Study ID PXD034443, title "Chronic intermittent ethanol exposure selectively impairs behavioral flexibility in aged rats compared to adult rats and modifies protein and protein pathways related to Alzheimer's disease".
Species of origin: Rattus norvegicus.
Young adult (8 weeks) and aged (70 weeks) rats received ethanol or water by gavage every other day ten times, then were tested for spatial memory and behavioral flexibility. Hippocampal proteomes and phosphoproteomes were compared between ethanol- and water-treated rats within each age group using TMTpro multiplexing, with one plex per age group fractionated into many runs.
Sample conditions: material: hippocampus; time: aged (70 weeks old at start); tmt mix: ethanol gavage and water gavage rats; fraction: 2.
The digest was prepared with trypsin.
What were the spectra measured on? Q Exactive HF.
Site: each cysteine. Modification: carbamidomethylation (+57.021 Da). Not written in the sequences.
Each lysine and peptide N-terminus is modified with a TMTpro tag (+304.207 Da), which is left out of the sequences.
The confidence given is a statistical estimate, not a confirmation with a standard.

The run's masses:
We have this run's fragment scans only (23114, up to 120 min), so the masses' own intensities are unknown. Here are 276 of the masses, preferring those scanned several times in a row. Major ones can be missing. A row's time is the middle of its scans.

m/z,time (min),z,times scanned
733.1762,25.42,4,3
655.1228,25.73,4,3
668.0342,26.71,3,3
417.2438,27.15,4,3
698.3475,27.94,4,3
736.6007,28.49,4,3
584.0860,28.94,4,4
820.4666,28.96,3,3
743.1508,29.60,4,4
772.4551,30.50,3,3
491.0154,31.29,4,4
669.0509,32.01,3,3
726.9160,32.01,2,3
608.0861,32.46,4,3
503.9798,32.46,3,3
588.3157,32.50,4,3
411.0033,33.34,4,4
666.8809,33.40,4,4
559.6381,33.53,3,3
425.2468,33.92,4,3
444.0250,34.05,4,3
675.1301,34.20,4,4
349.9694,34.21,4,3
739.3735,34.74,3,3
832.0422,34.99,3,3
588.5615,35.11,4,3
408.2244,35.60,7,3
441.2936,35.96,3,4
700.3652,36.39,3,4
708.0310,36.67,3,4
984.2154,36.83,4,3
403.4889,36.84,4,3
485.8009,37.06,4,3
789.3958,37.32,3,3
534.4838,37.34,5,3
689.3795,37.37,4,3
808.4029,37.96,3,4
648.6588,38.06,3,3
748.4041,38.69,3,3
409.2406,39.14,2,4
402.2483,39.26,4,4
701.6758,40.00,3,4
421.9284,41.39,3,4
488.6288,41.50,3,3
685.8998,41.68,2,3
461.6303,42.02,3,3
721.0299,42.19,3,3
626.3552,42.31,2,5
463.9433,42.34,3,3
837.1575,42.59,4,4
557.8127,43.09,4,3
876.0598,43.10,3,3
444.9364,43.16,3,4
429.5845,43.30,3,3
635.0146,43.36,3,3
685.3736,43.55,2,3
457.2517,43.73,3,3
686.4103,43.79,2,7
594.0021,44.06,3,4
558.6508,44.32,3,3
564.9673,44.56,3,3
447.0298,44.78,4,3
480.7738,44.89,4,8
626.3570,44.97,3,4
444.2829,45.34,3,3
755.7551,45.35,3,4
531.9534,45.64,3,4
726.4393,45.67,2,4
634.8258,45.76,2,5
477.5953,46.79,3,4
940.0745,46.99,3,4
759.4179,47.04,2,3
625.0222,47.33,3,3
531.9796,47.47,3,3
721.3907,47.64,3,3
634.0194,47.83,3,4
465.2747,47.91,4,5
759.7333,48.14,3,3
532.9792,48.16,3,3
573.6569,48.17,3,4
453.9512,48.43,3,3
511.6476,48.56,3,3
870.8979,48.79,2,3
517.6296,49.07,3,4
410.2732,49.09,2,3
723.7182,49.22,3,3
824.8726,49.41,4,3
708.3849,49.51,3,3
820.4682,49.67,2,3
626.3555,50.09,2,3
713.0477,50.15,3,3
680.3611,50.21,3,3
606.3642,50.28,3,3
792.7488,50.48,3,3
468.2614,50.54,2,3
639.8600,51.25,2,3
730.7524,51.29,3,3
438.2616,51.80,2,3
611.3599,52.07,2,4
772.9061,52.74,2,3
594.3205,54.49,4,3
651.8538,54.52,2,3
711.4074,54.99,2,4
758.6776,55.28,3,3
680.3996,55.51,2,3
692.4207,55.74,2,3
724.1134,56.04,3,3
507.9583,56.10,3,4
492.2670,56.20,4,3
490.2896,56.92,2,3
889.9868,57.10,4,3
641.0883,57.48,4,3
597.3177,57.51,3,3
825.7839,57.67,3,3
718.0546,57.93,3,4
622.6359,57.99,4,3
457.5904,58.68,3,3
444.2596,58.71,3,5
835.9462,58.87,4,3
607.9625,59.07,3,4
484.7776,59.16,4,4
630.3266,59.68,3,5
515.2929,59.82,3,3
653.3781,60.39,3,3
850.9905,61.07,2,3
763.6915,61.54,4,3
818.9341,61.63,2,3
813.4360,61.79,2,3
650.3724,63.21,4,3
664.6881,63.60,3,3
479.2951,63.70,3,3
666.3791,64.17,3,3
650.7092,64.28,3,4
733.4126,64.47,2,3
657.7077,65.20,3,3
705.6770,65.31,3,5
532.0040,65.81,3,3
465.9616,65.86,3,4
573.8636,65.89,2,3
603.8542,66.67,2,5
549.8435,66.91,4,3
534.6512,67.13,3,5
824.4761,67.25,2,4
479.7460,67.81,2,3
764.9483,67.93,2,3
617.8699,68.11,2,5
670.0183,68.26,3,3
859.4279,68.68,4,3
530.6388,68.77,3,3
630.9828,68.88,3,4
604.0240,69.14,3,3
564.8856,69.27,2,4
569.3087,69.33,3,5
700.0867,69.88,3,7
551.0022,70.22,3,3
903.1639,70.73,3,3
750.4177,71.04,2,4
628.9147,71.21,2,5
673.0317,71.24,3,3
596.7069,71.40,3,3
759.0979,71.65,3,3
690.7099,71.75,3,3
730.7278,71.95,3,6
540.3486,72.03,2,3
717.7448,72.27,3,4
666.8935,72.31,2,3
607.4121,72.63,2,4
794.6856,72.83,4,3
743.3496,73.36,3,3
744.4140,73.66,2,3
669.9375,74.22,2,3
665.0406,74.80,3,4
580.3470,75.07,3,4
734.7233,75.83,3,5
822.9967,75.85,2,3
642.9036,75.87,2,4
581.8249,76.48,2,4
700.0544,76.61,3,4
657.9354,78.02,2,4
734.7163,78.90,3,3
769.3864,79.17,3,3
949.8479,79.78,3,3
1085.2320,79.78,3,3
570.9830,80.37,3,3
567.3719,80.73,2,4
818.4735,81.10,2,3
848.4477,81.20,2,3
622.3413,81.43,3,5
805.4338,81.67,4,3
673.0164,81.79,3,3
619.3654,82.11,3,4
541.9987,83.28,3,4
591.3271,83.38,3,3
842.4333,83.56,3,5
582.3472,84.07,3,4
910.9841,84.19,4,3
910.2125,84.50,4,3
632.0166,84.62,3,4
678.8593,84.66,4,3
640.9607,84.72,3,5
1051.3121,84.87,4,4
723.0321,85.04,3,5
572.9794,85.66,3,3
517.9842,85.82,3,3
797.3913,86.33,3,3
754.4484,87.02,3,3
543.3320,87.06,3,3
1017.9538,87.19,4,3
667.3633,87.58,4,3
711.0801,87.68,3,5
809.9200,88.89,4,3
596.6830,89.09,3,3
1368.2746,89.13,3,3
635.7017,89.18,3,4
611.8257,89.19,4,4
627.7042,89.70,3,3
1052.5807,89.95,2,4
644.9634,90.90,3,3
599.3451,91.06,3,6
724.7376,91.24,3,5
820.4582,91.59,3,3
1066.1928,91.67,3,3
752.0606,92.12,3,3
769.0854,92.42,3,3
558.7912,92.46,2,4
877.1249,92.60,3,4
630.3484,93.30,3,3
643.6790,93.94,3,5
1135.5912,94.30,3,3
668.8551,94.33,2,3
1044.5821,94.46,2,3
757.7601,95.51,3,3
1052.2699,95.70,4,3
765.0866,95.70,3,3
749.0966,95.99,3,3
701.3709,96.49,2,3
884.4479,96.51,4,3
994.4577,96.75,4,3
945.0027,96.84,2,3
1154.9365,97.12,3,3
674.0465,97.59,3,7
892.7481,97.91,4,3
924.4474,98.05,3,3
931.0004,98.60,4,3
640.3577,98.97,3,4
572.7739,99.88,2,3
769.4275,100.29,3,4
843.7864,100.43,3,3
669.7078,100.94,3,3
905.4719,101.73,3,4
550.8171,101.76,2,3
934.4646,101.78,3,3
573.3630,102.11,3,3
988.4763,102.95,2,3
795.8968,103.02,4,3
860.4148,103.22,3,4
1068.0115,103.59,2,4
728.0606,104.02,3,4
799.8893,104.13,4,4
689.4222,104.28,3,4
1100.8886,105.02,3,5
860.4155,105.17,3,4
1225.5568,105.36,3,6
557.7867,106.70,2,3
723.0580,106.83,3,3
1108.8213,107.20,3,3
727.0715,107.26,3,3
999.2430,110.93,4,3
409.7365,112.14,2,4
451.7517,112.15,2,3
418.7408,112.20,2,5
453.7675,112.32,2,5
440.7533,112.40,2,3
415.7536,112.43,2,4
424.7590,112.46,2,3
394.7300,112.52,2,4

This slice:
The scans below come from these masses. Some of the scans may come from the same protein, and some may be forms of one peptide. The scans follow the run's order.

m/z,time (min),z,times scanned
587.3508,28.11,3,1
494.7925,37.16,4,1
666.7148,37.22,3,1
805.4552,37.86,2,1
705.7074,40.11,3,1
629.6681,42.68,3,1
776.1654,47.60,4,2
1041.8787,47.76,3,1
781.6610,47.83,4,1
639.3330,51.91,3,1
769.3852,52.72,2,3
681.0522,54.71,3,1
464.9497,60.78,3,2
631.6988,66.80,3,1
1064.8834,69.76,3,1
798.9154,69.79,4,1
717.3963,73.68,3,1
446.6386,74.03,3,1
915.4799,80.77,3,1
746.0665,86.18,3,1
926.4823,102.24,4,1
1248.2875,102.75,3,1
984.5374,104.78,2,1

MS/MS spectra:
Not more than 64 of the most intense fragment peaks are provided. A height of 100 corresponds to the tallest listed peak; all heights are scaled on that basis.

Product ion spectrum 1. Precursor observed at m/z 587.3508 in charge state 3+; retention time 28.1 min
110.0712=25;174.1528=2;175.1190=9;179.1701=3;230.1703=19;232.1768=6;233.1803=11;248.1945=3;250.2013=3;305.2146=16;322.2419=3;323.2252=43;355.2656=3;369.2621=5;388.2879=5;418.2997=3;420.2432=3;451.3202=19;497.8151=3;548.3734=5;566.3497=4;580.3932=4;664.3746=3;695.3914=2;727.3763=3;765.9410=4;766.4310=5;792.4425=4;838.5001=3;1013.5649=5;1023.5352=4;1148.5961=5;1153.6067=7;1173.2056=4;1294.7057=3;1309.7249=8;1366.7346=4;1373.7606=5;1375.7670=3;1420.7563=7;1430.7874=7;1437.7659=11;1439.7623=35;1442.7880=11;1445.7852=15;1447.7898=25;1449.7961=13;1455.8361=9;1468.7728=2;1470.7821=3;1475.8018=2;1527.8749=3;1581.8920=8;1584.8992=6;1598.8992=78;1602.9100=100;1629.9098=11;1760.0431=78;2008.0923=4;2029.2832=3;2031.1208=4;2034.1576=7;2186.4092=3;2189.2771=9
Candidate peptides:
* KQEAEDK (75%)
Peak assignments: 451.3202: y1, 566.3497: y2, 695.3914: y3, 766.4310: y4, 1023.5352: y6, 369.2621: b1²⁺, 497.8151: b3²⁺, 1309.7249: b6, 1760.0431: precursor, 305.2146: whole tag

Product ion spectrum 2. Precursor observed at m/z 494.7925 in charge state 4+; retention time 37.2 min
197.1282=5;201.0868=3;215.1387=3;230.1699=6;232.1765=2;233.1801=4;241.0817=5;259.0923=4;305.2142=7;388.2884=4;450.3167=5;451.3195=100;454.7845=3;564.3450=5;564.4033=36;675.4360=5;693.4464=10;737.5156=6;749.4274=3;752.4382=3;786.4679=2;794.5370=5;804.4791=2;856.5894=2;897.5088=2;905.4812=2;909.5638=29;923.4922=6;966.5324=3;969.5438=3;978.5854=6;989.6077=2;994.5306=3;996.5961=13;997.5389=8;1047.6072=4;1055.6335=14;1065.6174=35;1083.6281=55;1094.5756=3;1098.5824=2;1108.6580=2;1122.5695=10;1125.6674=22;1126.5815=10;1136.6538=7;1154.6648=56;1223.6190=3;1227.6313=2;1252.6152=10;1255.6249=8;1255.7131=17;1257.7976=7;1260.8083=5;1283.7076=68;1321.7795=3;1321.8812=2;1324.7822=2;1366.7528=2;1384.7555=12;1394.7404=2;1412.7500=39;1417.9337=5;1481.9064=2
Candidate peptides:
* KGDSSAEELK (99%)
Peak assignments: 451.3195: y1, 564.4033: y2, 693.4464: y3, 737.5156: b1, 794.5370: b2, 909.5638: b3, 996.5961: b4, 1083.6281: b5, 1154.6648: b6, 1283.7076: b7, 1412.7500: b8, 675.4360: y3-H2O, 804.4791: y4-H2O, 978.5854: b4-H2O, 1065.6174: b5-H2O, 1136.6538: b6-H2O, 1394.7404: b8-H2O, 1055.6335: a5, 1255.7131: a7, 1384.7555: a8, 201.0868: internal AE, 241.0817: internal EE-H2O, 259.0923: internal EE, 305.2142: whole tag

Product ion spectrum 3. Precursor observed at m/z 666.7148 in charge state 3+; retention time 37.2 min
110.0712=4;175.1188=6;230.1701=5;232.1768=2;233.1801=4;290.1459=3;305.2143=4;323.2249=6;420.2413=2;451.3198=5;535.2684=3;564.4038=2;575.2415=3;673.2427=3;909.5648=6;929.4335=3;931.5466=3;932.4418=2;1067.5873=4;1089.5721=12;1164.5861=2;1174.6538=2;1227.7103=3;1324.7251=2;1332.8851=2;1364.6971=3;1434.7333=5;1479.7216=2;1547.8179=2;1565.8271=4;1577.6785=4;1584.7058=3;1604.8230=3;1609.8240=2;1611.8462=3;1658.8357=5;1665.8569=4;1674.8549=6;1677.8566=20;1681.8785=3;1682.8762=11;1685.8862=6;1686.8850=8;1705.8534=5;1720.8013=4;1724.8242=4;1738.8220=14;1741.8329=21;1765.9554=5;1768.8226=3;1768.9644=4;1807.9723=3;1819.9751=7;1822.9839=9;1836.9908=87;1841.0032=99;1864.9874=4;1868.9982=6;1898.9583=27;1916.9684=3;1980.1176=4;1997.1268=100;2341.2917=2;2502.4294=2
Candidate peptides: not identified

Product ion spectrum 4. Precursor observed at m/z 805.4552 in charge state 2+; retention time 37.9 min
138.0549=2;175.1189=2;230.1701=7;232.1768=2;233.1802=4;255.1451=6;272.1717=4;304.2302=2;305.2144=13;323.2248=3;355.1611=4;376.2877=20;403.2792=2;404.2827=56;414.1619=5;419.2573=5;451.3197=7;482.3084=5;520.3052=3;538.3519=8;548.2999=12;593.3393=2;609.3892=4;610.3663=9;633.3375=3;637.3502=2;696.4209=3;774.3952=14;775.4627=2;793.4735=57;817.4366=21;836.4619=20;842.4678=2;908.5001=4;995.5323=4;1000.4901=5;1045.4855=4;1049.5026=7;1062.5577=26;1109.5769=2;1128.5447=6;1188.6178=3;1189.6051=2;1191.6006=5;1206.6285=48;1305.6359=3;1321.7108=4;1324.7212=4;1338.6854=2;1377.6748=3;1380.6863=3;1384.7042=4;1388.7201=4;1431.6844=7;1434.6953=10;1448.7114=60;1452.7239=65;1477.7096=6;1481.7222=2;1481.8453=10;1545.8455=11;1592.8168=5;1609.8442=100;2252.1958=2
Candidate peptides:
* VPNSDPSASK (99%)
Peak assignments: 451.3197: y1, 538.3519: y2, 609.3892: y3, 696.4209: y4, 793.4735: y5, 908.5001: y6, 995.5323: y7, 1109.5769: y8, 1206.6285: y9, 404.2827: b1, 817.4366: b5, 775.4627: y5-H2O, 1188.6178: y9-H2O, 1189.6051: y9-NH3, 376.2877: a1, 414.1619: internal PNSD, 305.2144: whole tag

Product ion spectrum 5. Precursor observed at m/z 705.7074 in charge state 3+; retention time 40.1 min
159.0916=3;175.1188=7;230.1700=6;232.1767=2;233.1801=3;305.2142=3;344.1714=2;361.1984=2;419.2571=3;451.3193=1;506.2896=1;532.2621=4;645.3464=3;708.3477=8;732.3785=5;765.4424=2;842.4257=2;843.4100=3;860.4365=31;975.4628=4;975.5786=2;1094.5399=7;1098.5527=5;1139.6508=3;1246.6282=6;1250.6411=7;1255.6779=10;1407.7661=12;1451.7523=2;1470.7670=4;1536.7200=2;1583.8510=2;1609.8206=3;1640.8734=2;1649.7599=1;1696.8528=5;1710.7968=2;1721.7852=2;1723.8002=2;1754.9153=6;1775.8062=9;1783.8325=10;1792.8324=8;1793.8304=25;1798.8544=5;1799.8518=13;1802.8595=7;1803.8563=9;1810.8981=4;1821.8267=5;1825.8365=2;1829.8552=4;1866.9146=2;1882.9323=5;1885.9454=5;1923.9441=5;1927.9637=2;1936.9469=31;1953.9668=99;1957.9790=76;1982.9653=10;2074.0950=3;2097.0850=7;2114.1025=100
Candidate peptides:
* NSSDKDQSLGNWR (99%)
Peak assignments: 175.1188: y1, 361.1984: y2, 532.2621: y4, 645.3464: y5, 732.3785: y6, 860.4365: y7, 975.4628: y8, 1407.7661: y9, 1609.8206: y11, 1696.8528: y12, 419.2571: b1, 506.2896: b2, 708.3477: b4, 1255.6779: b6, 1470.7670: b8, 1583.8510: b9, 1640.8734: b10, 1754.9153: b11, 344.1714: y2-NH3, 842.4257: y7-H2O, 843.4100: y7-NH3, 159.0916: imm W, 305.2142: whole tag

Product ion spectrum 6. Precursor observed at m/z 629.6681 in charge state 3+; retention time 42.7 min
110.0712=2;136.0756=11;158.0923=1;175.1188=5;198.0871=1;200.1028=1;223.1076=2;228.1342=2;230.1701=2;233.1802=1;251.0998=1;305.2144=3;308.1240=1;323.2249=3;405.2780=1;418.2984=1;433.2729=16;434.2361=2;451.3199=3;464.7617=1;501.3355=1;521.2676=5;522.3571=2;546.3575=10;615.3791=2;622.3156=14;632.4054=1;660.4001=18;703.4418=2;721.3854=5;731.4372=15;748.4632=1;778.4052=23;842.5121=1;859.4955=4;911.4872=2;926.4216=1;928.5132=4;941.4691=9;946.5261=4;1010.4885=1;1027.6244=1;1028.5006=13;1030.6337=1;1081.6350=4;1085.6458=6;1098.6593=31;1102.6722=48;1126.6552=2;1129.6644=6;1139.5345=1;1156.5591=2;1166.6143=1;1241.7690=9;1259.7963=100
Candidate peptides:
* QLNAQSYGVTSSTAR (99%)
Peak assignments: 175.1188: y1, 434.2361: y4, 521.2676: y5, 622.3156: y6, 721.3854: y7, 778.4052: y8, 941.4691: y9, 1028.5006: y10, 1156.5591: y11, 433.2729: b1, 546.3575: b2, 660.4001: b3, 731.4372: b4, 859.4955: b5, 946.5261: b6, 1166.6143: b8, 158.0923: y1-NH3, 1010.4885: y10-H2O, 1139.5345: y11-NH3, 928.5132: b6-H2O, 405.2780: a1, 632.4054: a3, 703.4418: a4, 200.1028: internal AQ, 228.1342: internal LN, 308.1240: internal SYG, 136.0756: imm Y, 305.2144: whole tag

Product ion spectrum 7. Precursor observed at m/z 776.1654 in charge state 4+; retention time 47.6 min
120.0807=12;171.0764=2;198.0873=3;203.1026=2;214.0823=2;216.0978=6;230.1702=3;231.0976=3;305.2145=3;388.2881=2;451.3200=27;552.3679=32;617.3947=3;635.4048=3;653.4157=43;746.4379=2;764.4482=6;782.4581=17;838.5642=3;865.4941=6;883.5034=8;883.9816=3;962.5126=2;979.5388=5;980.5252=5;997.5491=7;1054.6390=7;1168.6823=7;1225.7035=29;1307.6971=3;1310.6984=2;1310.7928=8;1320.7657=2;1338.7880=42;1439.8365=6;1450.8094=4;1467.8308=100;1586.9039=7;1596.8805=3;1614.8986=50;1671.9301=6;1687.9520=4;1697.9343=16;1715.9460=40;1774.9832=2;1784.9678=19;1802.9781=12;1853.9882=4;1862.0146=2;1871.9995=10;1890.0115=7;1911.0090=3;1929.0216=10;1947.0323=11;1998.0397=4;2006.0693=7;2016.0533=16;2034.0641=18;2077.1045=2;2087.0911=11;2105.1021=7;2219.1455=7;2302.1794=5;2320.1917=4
Candidate peptides:
* TKSENGLEFTSSGSANTETTK (99%)
Peak assignments: 451.3200: y1, 552.3679: y2, 653.4157: y3, 782.4581: y4, 883.5034: y5, 997.5491: y6, 838.5642: b2, 1054.6390: b4, 1168.6823: b5, 1225.7035: b6, 1338.7880: b7, 1467.8308: b8, 1614.8986: b9, 1715.9460: b10, 1802.9781: b11, 1890.0115: b12, 1947.0323: b13, 2034.0641: b14, 2105.1021: b15, 2219.1455: b16, 2320.1917: b17, 635.4048: y3-H2O, 764.4482: y4-H2O, 865.4941: y5-H2O, 979.5388: y6-H2O, 980.5252: y6-NH3, 1320.7657: b7-H2O, 1450.8094: b8-NH3, 1596.8805: b9-H2O, 1697.9343: b10-H2O, 1784.9678: b11-H2O, 1871.9995: b12-H2O, 1929.0216: b13-H2O, 2016.0533: b14-H2O, 2087.0911: b15-H2O, 2302.1794: b17-H2O, 1310.7928: a7, 1439.8365: a8, 1586.9039: a9, 1687.9520: a10, 1774.9832: a11, 1862.0146: a12, 2006.0693: a14, 2077.1045: a15, 198.0873: internal NT-H2O, 203.1026: internal TT, 216.0978: internal NT, 231.0976: internal TE, 120.0807: imm F, 305.2145: whole tag

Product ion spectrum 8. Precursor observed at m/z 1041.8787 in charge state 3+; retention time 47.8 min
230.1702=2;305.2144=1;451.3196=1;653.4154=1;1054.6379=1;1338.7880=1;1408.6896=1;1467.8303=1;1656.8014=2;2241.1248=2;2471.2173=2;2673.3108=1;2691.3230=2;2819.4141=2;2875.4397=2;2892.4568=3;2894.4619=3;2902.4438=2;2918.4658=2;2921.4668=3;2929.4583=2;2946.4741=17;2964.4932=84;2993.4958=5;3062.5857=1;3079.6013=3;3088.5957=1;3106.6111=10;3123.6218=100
Candidate peptides: no reliable match

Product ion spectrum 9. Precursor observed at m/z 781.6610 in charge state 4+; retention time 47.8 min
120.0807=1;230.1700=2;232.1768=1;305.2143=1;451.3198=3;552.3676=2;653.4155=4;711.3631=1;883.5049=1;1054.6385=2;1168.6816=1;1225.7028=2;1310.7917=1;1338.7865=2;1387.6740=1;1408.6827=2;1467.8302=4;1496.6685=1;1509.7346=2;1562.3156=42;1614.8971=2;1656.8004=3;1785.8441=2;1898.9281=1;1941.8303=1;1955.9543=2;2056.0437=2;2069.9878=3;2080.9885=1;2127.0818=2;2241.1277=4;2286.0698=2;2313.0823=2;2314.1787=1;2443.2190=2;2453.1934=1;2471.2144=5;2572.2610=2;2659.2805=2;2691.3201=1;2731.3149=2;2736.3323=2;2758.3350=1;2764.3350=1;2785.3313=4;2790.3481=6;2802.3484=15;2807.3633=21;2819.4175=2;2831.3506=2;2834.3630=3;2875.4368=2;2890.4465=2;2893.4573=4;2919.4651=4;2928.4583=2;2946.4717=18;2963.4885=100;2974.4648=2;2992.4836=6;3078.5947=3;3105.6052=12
Candidate peptides: not identified

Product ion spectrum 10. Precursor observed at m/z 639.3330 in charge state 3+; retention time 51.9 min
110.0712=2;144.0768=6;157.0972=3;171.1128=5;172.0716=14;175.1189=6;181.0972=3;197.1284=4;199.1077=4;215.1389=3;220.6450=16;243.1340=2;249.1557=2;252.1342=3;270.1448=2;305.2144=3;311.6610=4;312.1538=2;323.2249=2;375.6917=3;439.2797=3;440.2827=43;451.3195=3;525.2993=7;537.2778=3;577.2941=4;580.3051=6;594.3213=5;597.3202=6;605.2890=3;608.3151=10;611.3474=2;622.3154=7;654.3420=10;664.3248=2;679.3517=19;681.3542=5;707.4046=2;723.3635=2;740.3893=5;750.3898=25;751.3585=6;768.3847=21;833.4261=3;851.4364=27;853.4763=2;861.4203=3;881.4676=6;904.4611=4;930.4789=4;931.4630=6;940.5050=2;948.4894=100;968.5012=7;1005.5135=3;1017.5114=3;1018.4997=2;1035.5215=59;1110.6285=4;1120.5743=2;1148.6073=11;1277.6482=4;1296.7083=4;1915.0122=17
Candidate peptides:
* NGYELSPTAAANFTR (99%)
Peak assignments: 175.1189: y1, 537.2778: y4, 608.3151: y5, 679.3517: y6, 750.3898: y7, 851.4364: y8, 948.4894: y9, 1035.5215: y10, 1148.6073: y11, 1277.6482: y12, 768.3847: b4, 881.4676: b5, 968.5012: b6, 833.4261: y8-H2O, 930.4789: y9-H2O, 931.4630: y9-NH3, 1017.5114: y10-H2O, 1018.4997: y10-NH3, 622.3154: b3-NH3, 751.3585: b4-NH3, 611.3474: a3, 740.3893: a4, 853.4763: a5, 940.5050: a6, 171.1128: internal PT-CO, 181.0972: internal PT-H2O, 199.1077: internal PT, 215.1389: internal EL-CO, 243.1340: internal EL, 252.1342: internal PTA-H2O, 270.1448: internal PTA, 305.2144: whole tag

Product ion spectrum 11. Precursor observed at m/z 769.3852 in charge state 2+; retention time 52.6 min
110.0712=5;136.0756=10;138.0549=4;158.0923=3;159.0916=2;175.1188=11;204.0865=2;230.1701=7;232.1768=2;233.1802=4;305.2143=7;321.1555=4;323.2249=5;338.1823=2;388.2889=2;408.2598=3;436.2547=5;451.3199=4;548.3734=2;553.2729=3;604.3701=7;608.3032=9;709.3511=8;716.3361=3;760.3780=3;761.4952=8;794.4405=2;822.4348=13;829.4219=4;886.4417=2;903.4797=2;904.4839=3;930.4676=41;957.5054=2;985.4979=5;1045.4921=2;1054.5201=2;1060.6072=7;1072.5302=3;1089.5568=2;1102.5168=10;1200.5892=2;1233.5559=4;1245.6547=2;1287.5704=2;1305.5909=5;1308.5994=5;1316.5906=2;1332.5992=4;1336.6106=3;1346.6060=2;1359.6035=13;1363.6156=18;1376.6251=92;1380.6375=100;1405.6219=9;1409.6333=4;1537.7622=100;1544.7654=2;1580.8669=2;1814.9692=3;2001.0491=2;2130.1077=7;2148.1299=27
Candidate peptides:
* MGDTLYSQYR (99%)
Peak assignments: 175.1188: y1, 338.1823: y2, 553.2729: y4, 716.3361: y5, 829.4219: y6, 930.4676: y7, 1045.4921: y8, 1102.5168: y9, 436.2547: b1, 608.3032: b3, 709.3511: b4, 822.4348: b5, 985.4979: b6, 1072.5302: b7, 1200.5892: b8, 158.0923: y1-NH3, 321.1555: y2-NH3, 1054.5201: b7-H2O, 408.2598: a1, 794.4405: a5, 957.5054: a6, 760.3780: precursor-H2O²⁺, 1537.7622: precursor, 136.0756: imm Y, 305.2143: whole tag

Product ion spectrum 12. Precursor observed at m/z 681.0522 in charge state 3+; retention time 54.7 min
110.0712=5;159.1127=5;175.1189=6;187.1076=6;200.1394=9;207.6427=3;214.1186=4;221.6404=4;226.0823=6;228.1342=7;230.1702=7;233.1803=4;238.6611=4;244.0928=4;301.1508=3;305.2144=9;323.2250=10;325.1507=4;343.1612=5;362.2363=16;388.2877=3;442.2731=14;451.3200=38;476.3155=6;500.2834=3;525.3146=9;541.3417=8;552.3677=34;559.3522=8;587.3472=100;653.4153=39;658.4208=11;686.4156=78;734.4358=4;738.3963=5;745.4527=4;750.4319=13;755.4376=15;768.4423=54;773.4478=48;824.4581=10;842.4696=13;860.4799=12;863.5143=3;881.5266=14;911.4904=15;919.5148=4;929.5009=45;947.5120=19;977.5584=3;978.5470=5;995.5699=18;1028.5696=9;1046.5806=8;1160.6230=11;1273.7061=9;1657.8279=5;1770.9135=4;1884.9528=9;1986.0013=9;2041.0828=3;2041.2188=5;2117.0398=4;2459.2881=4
Candidate peptides:
* GPQVSSSVNLDTTK (99%)
Peak assignments: 451.3200: y1, 552.3677: y2, 653.4153: y3, 768.4423: y4, 881.5266: y5, 995.5699: y6, 362.2363: b1, 587.3472: b3, 686.4156: b4, 773.4478: b5, 860.4799: b6, 947.5120: b7, 1046.5806: b8, 1160.6230: b9, 1273.7061: b10, 750.4319: y4-H2O, 863.5143: y5-H2O, 977.5584: y6-H2O, 978.5470: y6-NH3, 755.4376: b5-H2O, 842.4696: b6-H2O, 929.5009: b7-H2O, 1028.5696: b8-H2O, 559.3522: a3, 658.4208: a4, 745.4527: a5, 919.5148: a7, 159.1127: internal VS-CO, 187.1076: internal VS, 200.1394: internal QV-CO, 214.1186: internal VN, 228.1342: internal QV, 301.1508: internal SVN, 343.1612: internal NLD, 305.2144: whole tag

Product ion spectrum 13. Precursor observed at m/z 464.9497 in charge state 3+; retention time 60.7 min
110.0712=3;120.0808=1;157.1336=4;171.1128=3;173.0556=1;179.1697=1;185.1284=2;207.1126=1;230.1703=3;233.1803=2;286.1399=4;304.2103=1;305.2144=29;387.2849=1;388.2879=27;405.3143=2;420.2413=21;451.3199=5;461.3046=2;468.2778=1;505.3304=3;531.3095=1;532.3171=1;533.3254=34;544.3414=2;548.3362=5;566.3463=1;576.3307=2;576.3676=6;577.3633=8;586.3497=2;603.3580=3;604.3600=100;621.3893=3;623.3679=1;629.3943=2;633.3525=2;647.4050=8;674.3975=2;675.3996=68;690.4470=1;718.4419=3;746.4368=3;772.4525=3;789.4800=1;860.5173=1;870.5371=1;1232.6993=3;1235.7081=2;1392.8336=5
Candidate peptides:
* DLPSPQK (80%)
Peak assignments: 451.3199: y1, 860.5173: y5, 420.2413: b1, 533.3254: b2, 746.4368: y4-NH3, 505.3304: a2, 1392.8336: precursor, 305.2144: whole tag

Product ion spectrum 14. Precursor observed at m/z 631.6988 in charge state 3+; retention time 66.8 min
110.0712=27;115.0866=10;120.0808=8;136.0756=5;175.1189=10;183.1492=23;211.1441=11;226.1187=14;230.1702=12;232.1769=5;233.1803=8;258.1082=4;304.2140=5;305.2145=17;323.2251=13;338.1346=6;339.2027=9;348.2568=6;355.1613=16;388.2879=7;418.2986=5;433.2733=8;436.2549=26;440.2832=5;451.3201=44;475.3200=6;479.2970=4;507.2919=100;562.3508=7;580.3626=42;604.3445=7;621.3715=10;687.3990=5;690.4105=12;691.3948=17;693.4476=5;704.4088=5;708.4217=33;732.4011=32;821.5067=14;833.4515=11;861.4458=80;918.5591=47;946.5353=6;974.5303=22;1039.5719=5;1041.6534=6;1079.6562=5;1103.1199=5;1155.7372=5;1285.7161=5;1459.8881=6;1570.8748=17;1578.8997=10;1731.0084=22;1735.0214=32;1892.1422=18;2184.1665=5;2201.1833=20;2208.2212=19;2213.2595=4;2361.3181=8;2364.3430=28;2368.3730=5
Candidate peptides:
* MAPQELPLQEK picked at isotope +1 (99%)
Peak assignments: 451.3201: y1, 580.3626: y2, 708.4217: y3, 821.5067: y4, 918.5591: y5, 436.2549: b1, 507.2919: b2, 604.3445: b3, 732.4011: b4, 861.4458: b5, 974.5303: b6, 562.3508: y2-H2O, 690.4105: y3-H2O, 691.3948: y3-NH3, 479.2970: a2, 704.4088: a4, 833.4515: a5, 946.5353: a6, 183.1492: internal LP-CO, 211.1441: internal LP, 226.1187: internal PQ, 258.1082: internal QE, 339.2027: internal PLQ, 355.1613: internal PQE, 305.2145: whole tag

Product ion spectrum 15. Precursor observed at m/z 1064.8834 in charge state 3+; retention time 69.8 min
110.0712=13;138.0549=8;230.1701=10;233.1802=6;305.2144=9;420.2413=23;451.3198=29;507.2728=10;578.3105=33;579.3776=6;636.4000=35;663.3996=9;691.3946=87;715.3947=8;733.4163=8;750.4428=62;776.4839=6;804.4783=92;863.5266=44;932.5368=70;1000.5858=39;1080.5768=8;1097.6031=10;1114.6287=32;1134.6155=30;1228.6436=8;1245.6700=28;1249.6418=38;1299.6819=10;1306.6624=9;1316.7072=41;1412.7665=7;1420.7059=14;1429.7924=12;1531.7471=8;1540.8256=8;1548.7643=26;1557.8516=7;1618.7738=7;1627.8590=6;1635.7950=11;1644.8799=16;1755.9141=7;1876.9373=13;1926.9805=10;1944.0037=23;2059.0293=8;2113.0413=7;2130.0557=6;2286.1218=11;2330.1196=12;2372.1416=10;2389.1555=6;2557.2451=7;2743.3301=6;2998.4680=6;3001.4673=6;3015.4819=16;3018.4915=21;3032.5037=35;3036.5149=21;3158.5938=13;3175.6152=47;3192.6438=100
Candidate peptides:
* DSALIQMADGNQSQLAMNHLNGQK (99%)
Peak assignments: 451.3198: y1, 579.3776: y2, 636.4000: y3, 750.4428: y4, 863.5266: y5, 1000.5858: y6, 1114.6287: y7, 1245.6700: y8, 1316.7072: y9, 1429.7924: y10, 715.3947: y10²⁺, 1557.8516: y11, 1644.8799: y12, 1944.0037: y15, 2059.0293: y16, 2130.0557: y17, 2389.1555: y19, 420.2413: b1, 507.2728: b2, 578.3105: b3, 691.3946: b4, 804.4783: b5, 932.5368: b6, 1134.6155: b8, 1249.6418: b9, 1306.6624: b10, 1420.7059: b11, 1548.7643: b12, 1635.7950: b13, 1876.9373: b15, 2330.1196: b19, 2557.2451: b21, 733.4163: y4-NH3, 1097.6031: y7-NH3, 1228.6436: y8-NH3, 1299.6819: y9-NH3, 1412.7665: y10-NH3, 1540.8256: y11-NH3, 1627.8590: y12-NH3, 1755.9141: y13-NH3, 1926.9805: y15-NH3, 2113.0413: y17-NH3, 2372.1416: y19-NH3, 1531.7471: b12-NH3, 1618.7738: b13-NH3, 663.3996: a4, 776.4839: a5, 3192.6438: precursor, 110.0712: imm H, 305.2144: whole tag

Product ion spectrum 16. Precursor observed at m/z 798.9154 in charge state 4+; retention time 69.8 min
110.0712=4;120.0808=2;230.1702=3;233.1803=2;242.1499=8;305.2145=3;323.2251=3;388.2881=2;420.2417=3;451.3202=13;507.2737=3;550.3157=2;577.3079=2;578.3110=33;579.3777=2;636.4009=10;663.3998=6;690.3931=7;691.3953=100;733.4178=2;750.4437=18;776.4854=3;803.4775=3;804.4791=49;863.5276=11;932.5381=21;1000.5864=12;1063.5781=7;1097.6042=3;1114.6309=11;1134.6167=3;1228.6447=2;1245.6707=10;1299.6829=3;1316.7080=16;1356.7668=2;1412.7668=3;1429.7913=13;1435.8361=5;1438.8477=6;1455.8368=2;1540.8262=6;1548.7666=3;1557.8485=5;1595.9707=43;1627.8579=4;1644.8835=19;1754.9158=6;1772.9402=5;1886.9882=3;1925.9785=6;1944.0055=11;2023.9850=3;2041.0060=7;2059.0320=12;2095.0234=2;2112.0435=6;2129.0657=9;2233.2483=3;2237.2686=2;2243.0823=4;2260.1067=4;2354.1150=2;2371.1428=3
Same neutral mass as scan 15, in a different charge state and at about the same time. Shared peaks include scan 15's y7, y8, y9, y10, y11, y12, y15 and y16.
Candidate peptides:
* DSALIQMADGNQSQLAMNHLNGQK (99%)
Peak assignments: 451.3202: y1, 579.3777: y2, 636.4009: y3, 750.4437: y4, 863.5276: y5, 1000.5864: y6, 1114.6309: y7, 1245.6707: y8, 1316.7080: y9, 1429.7913: y10, 1557.8485: y11, 1644.8835: y12, 1772.9402: y13, 1886.9882: y14, 1944.0055: y15, 2059.0320: y16, 420.2417: b1, 507.2737: b2, 578.3110: b3, 691.3953: b4, 804.4791: b5, 932.5381: b6, 1063.5781: b7, 1134.6167: b8, 1548.7666: b12, 733.4178: y4-NH3, 1097.6042: y7-NH3, 1228.6447: y8-NH3, 1299.6829: y9-NH3, 1412.7668: y10-NH3, 1540.8262: y11-NH3, 1627.8579: y12-NH3, 1754.9158: y13-H2O, 1925.9785: y15-H2O, 2041.0060: y16-H2O, 2112.0435: y17-H2O, 2243.0823: y18-H2O, 2371.1428: y19-H2O, 550.3157: a3, 663.3998: a4, 776.4854: a5, 242.1499: internal IQ, 110.0712: imm H, 305.2145: whole tag

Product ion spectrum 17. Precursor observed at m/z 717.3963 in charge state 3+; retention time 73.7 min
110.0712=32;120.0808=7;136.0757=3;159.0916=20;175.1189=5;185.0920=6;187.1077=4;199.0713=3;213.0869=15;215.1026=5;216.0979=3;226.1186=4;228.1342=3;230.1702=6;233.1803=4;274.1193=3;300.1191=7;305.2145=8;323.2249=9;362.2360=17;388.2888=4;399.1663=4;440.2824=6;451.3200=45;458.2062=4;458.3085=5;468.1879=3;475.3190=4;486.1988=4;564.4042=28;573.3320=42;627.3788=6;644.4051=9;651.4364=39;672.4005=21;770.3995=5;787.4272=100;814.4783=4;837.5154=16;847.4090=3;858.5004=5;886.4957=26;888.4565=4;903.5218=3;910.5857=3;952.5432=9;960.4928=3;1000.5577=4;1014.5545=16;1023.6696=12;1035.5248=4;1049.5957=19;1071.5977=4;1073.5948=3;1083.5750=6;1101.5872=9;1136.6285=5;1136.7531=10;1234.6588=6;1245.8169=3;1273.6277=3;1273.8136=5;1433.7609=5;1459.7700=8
Candidate peptides:
* GPNVDVQSPDWSLK (99%)
Peak assignments: 451.3200: y1, 564.4042: y2, 651.4364: y3, 837.5154: y4, 952.5432: y5, 1049.5957: y6, 1136.6285: y7, 362.2360: b1, 573.3320: b3, 672.4005: b4, 787.4272: b5, 886.4957: b6, 1014.5545: b7, 1101.5872: b8, 770.3995: b5-NH3, 1083.5750: b8-H2O, 644.4051: a4, 858.5004: a6, 1073.5948: a8, 185.0920: internal SP, 187.1077: internal VD-CO, 213.0869: internal PD, 215.1026: internal VD, 216.0979: internal QS, 228.1342: internal VQ, 274.1193: internal WS, 300.1191: internal SPD, 399.1663: internal PDW, 486.1988: internal SPDW, 159.0916: imm W, 305.2145: whole tag

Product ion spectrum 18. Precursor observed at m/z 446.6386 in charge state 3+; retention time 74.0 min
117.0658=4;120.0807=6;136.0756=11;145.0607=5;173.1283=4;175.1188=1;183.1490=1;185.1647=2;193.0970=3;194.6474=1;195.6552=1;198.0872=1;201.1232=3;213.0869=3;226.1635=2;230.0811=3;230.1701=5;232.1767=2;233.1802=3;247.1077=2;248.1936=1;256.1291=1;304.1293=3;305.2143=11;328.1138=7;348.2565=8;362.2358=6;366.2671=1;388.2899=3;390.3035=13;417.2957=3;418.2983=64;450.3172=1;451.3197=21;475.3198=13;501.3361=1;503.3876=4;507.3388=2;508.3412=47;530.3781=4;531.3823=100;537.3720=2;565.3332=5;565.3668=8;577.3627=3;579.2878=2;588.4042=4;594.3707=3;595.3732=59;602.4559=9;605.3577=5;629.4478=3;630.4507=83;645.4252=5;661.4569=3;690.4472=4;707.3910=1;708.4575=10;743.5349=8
Candidate peptides:
* ILVLSGK (99%)
Peak assignments: 451.3197: y1, 226.1635: y1²⁺, 508.3412: y2, 595.3732: y3, 708.4575: y4, 418.2983: b1, 531.3823: b2, 630.4507: b3, 743.5349: b4, 577.3627: y3-H2O, 690.4472: y4-H2O, 390.3035: a1, 503.3876: a2, 602.4559: a3, 117.0658: internal SG-CO, 145.0607: internal SG, 173.1283: internal LS-CO, 201.1232: internal LS, 305.2143: whole tag

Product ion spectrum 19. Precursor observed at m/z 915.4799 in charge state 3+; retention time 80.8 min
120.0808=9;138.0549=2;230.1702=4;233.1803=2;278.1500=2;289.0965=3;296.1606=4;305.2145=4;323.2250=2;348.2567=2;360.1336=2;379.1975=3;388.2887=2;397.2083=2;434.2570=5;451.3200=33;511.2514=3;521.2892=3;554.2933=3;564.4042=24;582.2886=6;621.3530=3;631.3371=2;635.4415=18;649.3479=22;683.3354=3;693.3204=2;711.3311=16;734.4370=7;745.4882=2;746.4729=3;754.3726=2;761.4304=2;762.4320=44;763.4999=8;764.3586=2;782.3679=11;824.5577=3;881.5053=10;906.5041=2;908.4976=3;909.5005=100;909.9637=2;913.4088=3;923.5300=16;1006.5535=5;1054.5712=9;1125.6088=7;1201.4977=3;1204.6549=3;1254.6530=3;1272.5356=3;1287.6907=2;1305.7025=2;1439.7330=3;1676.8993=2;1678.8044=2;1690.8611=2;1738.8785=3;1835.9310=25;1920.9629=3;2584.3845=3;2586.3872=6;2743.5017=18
Candidate peptides:
* ESQIFPPTTGGAEAMCQALK (99%)
Peak assignments: 451.3200: y1, 564.4042: y2, 635.4415: y3, 763.4999: y4, 923.5300: y5, 1054.5712: y6, 1125.6088: y7, 1254.6530: y8, 1439.7330: y11, 1738.8785: y14, 1835.9310: y15, 434.2570: b1, 521.2892: b2, 649.3479: b3, 762.4320: b4, 909.5005: b5, 1006.5535: b6, 1204.6549: b8, 1305.7025: b9, 1690.8611: b14, 745.4882: y4-H2O, 746.4729: y4-NH3, 906.5041: y5-NH3, 909.9637: y15-NH3²⁺, 631.3371: b3-H2O, 1287.6907: b9-H2O, 621.3530: a3, 734.4370: a4, 881.5053: a5, 278.1500: internal PPT-H2O, 289.0965: internal CQ, 296.1606: internal PPT, 360.1336: internal CQA, 397.2083: internal PPTT, 511.2514: internal PPTTGG, 120.0808: imm F, 305.2145: whole tag

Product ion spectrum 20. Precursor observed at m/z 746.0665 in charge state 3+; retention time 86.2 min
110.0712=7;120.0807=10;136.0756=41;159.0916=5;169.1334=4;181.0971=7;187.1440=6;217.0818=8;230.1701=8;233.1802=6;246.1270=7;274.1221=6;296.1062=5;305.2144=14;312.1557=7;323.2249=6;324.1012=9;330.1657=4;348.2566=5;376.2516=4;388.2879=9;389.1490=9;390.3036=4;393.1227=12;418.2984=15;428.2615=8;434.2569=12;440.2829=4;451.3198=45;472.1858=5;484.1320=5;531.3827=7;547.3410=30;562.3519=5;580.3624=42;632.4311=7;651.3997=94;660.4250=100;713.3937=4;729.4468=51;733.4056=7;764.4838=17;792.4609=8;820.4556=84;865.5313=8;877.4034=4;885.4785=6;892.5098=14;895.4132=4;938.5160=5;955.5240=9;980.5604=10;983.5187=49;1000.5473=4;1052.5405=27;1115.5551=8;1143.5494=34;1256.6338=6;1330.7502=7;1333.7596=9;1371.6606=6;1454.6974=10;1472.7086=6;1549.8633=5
Candidate peptides:
* ELICYCLDTIAEK (99%)
Peak assignments: 451.3198: y1, 580.3624: y2, 651.3997: y3, 764.4838: y4, 865.5313: y5, 980.5604: y6, 434.2569: b1, 547.3410: b2, 660.4250: b3, 820.4556: b4, 983.5187: b5, 1143.5494: b6, 1256.6338: b7, 1371.6606: b8, 1472.7086: b9, 562.3519: y2-H2O, 1454.6974: b9-H2O, 632.4311: a3, 792.4609: a4, 955.5240: a5, 1115.5551: a6, 217.0818: internal DT, 246.1270: internal IC-CO, 274.1221: internal IC, 296.1062: internal CY-CO, 312.1557: internal LDT-H2O, 324.1012: internal CY, 330.1657: internal LDT, 389.1490: internal CLD, 484.1320: internal CYC, 136.0756: imm Y, 305.2144: whole tag

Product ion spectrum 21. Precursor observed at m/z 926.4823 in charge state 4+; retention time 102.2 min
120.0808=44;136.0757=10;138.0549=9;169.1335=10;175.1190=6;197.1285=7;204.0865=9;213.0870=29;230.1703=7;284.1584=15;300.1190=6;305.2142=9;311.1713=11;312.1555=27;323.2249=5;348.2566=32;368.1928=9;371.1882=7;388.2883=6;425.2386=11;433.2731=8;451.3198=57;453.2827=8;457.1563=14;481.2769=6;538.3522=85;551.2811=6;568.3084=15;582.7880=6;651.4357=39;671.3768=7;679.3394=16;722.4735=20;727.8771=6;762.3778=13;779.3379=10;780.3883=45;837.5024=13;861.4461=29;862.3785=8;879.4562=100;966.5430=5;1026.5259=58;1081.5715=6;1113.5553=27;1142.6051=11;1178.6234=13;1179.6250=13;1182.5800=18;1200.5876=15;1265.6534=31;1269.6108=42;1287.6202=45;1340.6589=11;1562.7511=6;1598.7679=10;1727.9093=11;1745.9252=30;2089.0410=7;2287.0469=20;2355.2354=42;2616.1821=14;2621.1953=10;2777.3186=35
Candidate peptides:
* QMDTVFSSSPDVLFVPVNGLSPDEDALSK (99%)
Peak assignments: 451.3198: y1, 538.3522: y2, 651.4357: y3, 722.4735: y4, 837.5024: y5, 966.5430: y6, 1081.5715: y7, 1178.6234: y8, 1265.6534: y9, 1745.9252: y14, 433.2731: b1, 679.3394: b3, 780.3883: b4, 879.4562: b5, 1026.5259: b6, 1113.5553: b7, 1200.5876: b8, 1287.6202: b9, 1598.7679: b12, 1727.9093: y14-H2O, 762.3778: b4-H2O, 861.4461: b5-H2O, 1182.5800: b8-H2O, 1269.6108: b9-H2O, 169.1335: internal VP-CO, 197.1285: internal VP, 213.0870: internal PD, 300.1190: internal SPD, 311.1713: internal PVN, 312.1555: internal PDV, 368.1928: internal PVNG, 425.2386: internal PDVL, 457.1563: internal PDED, 481.2769: internal PVNGL, 568.3084: internal PVNGLS, 671.3768: internal PDVLFV, 120.0808: imm F, 305.2142: whole tag, 1179.6250: y8 iso1

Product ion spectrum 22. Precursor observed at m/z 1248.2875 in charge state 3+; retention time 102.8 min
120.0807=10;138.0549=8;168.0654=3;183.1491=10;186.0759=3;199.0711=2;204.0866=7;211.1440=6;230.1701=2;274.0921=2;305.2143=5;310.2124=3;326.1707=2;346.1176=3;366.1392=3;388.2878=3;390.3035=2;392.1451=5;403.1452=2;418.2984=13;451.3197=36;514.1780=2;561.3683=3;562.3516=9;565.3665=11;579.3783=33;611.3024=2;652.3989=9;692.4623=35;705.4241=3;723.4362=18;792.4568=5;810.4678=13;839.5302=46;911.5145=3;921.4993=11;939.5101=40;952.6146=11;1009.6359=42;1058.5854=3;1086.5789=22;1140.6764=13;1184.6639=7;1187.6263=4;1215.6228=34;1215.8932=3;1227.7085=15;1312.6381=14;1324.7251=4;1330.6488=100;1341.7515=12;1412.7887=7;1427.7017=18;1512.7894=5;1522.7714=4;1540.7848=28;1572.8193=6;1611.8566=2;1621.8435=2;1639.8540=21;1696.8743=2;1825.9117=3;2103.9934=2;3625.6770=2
Candidate peptides:
* LFSASEFEDPIVGEDTECANSMGLFLQK (99%)
Peak assignments: 451.3197: y1, 579.3783: y2, 692.4623: y3, 839.5302: y4, 952.6146: y5, 1009.6359: y6, 1140.6764: y7, 1227.7085: y8, 1341.7515: y9, 1412.7887: y10, 1572.8193: y11, 2103.9934: y16, 418.2984: b1, 565.3665: b2, 652.3989: b3, 723.4362: b4, 810.4678: b5, 939.5101: b6, 1086.5789: b7, 1215.6228: b8, 1330.6488: b9, 1427.7017: b10, 1540.7848: b11, 1639.8540: b12, 1696.8743: b13, 1825.9117: b14, 561.3683: y2-H2O, 562.3516: y2-NH3, 1324.7251: y9-NH3, 705.4241: b4-H2O, 792.4568: b5-H2O, 921.4993: b6-H2O, 1312.6381: b9-H2O, 1522.7714: b11-H2O, 1621.8435: b12-H2O, 390.3035: a1, 911.5145: a6, 1058.5854: a7, 1187.6263: a8, 1512.7894: a11, 1611.8566: a12, 183.1491: internal PI-CO, 211.1440: internal PI, 310.2124: internal PIV, 326.1707: internal DPI, 346.1176: internal CAN, 392.1451: internal FED, 403.1452: internal GEDT, 611.3024: internal PIVGED, 120.0807: imm F, 305.2143: whole tag

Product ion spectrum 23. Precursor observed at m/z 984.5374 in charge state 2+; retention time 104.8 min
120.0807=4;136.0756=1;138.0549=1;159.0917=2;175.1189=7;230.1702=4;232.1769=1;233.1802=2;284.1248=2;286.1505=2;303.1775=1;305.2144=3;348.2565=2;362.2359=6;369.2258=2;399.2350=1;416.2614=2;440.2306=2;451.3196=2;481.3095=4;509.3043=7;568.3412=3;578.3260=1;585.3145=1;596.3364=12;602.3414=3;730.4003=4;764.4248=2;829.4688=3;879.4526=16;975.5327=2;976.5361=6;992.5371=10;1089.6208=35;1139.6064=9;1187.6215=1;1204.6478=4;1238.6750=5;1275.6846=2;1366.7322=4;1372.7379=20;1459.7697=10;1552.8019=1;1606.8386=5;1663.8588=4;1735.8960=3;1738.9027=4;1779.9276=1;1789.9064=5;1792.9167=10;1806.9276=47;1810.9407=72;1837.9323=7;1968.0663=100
Candidate peptides:
* GFSPADIFVQWLQR (99%)
Peak assignments: 175.1189: y1, 303.1775: y2, 416.2614: y3, 602.3414: y4, 730.4003: y5, 829.4688: y6, 976.5361: y7, 1089.6208: y8, 1204.6478: y9, 1275.6846: y10, 1372.7379: y11, 1459.7697: y12, 1606.8386: y13, 362.2359: b1, 509.3043: b2, 596.3364: b3, 764.4248: b5, 879.4526: b6, 992.5371: b7, 1139.6064: b8, 1238.6750: b9, 1366.7322: b10, 1552.8019: b11, 286.1505: y2-NH3, 399.2350: y3-NH3, 585.3145: y4-NH3, 1187.6215: y9-NH3, 578.3260: b3-H2O, 481.3095: a2, 568.3412: a3, 975.5327: precursor-H2O²⁺, 1968.0663: precursor, 284.1248: internal PAD, 120.0807: imm F, 159.0917: imm W, 305.2144: whole tag

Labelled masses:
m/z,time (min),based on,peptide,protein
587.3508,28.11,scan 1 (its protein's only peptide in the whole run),KQEAEDK (uncertain),"Cytoplasmic tRNA 2-thiolation protein 2 (A6IZS4), if the peptide is right (rests on one peptide)"
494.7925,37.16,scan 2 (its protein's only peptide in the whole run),KGDSSAEELK,Rpl13 (rests on one peptide)
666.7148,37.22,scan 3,no label,-
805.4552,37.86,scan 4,VPNSDPSASK,Fdft1
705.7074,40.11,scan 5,NSSDKDQSLGNWR,Lmnb2
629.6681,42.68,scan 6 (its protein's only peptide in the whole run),QLNAQSYGVTSSTAR,Nup153 (rests on one peptide)
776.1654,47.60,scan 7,TKSENGLEFTSSGSANTETTK,Vdac1
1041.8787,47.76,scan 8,no label,-
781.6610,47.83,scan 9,no label,-
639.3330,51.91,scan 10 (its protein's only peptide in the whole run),NGYELSPTAAANFTR,Psmb2 (rests on one peptide)
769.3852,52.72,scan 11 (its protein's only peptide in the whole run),MGDTLYSQYR,Emb (rests on one peptide)
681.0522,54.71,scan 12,GPQVSSSVNLDTTK,Ahnak
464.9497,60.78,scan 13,DLPSPQK (uncertain),"Igh-6, if the peptide is right"
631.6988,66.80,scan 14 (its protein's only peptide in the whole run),MAPQELPLQEK picked at isotope +1,Xrcc4 (rests on one peptide)
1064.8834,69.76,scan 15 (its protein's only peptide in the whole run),DSALIQMADGNQSQLAMNHLNGQK,Ptbp2 (rests on one peptide)
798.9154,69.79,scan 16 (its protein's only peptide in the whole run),DSALIQMADGNQSQLAMNHLNGQK,Ptbp2 (rests on one peptide)
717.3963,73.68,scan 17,GPNVDVQSPDWSLK,Ahnak
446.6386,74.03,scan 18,ILVLSGK,Nubp1 (or a close relative)
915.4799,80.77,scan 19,ESQIFPPTTGGAEAMCQALK,Nubp1
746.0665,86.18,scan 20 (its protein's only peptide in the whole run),ELICYCLDTIAEK,Xrcc4 (rests on one peptide)
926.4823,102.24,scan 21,QMDTVFSSSPDVLFVPVNGLSPDEDALSK,N4bp1
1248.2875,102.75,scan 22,LFSASEFEDPIVGEDTECANSMGLFLQK,Fdft1
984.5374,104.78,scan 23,GFSPADIFVQWLQR,Igh-6

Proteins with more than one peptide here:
- Scans 4 and 22: 2 peptides of Squalene synthase (Fdft1, Q02769). These scans cover residues 186-213 and 349-358 of its 416 residues.
- Scans 12 and 17: 2 peptides of AHNAK nucleoprotein (Ahnak, A0ABK0LFP9). These scans cover residues 1135-1148 and 5394-5407 of its 5678 residues.
- Scans 14 and 20: 2 peptides of DNA repair protein XRCC4 (Xrcc4, A0A8I5Y5Z6). These scans cover residues 144-156 and 296-306 of its 342 residues.
- Scans 18 and 19: 2 peptides of Cytosolic Fe-S cluster assembly factor NUBP1 (Nubp1, Q5I0L4). These scans cover residues 57-63 and 241-260 of its 320 residues. 1 of the peptides could also come from a close relative.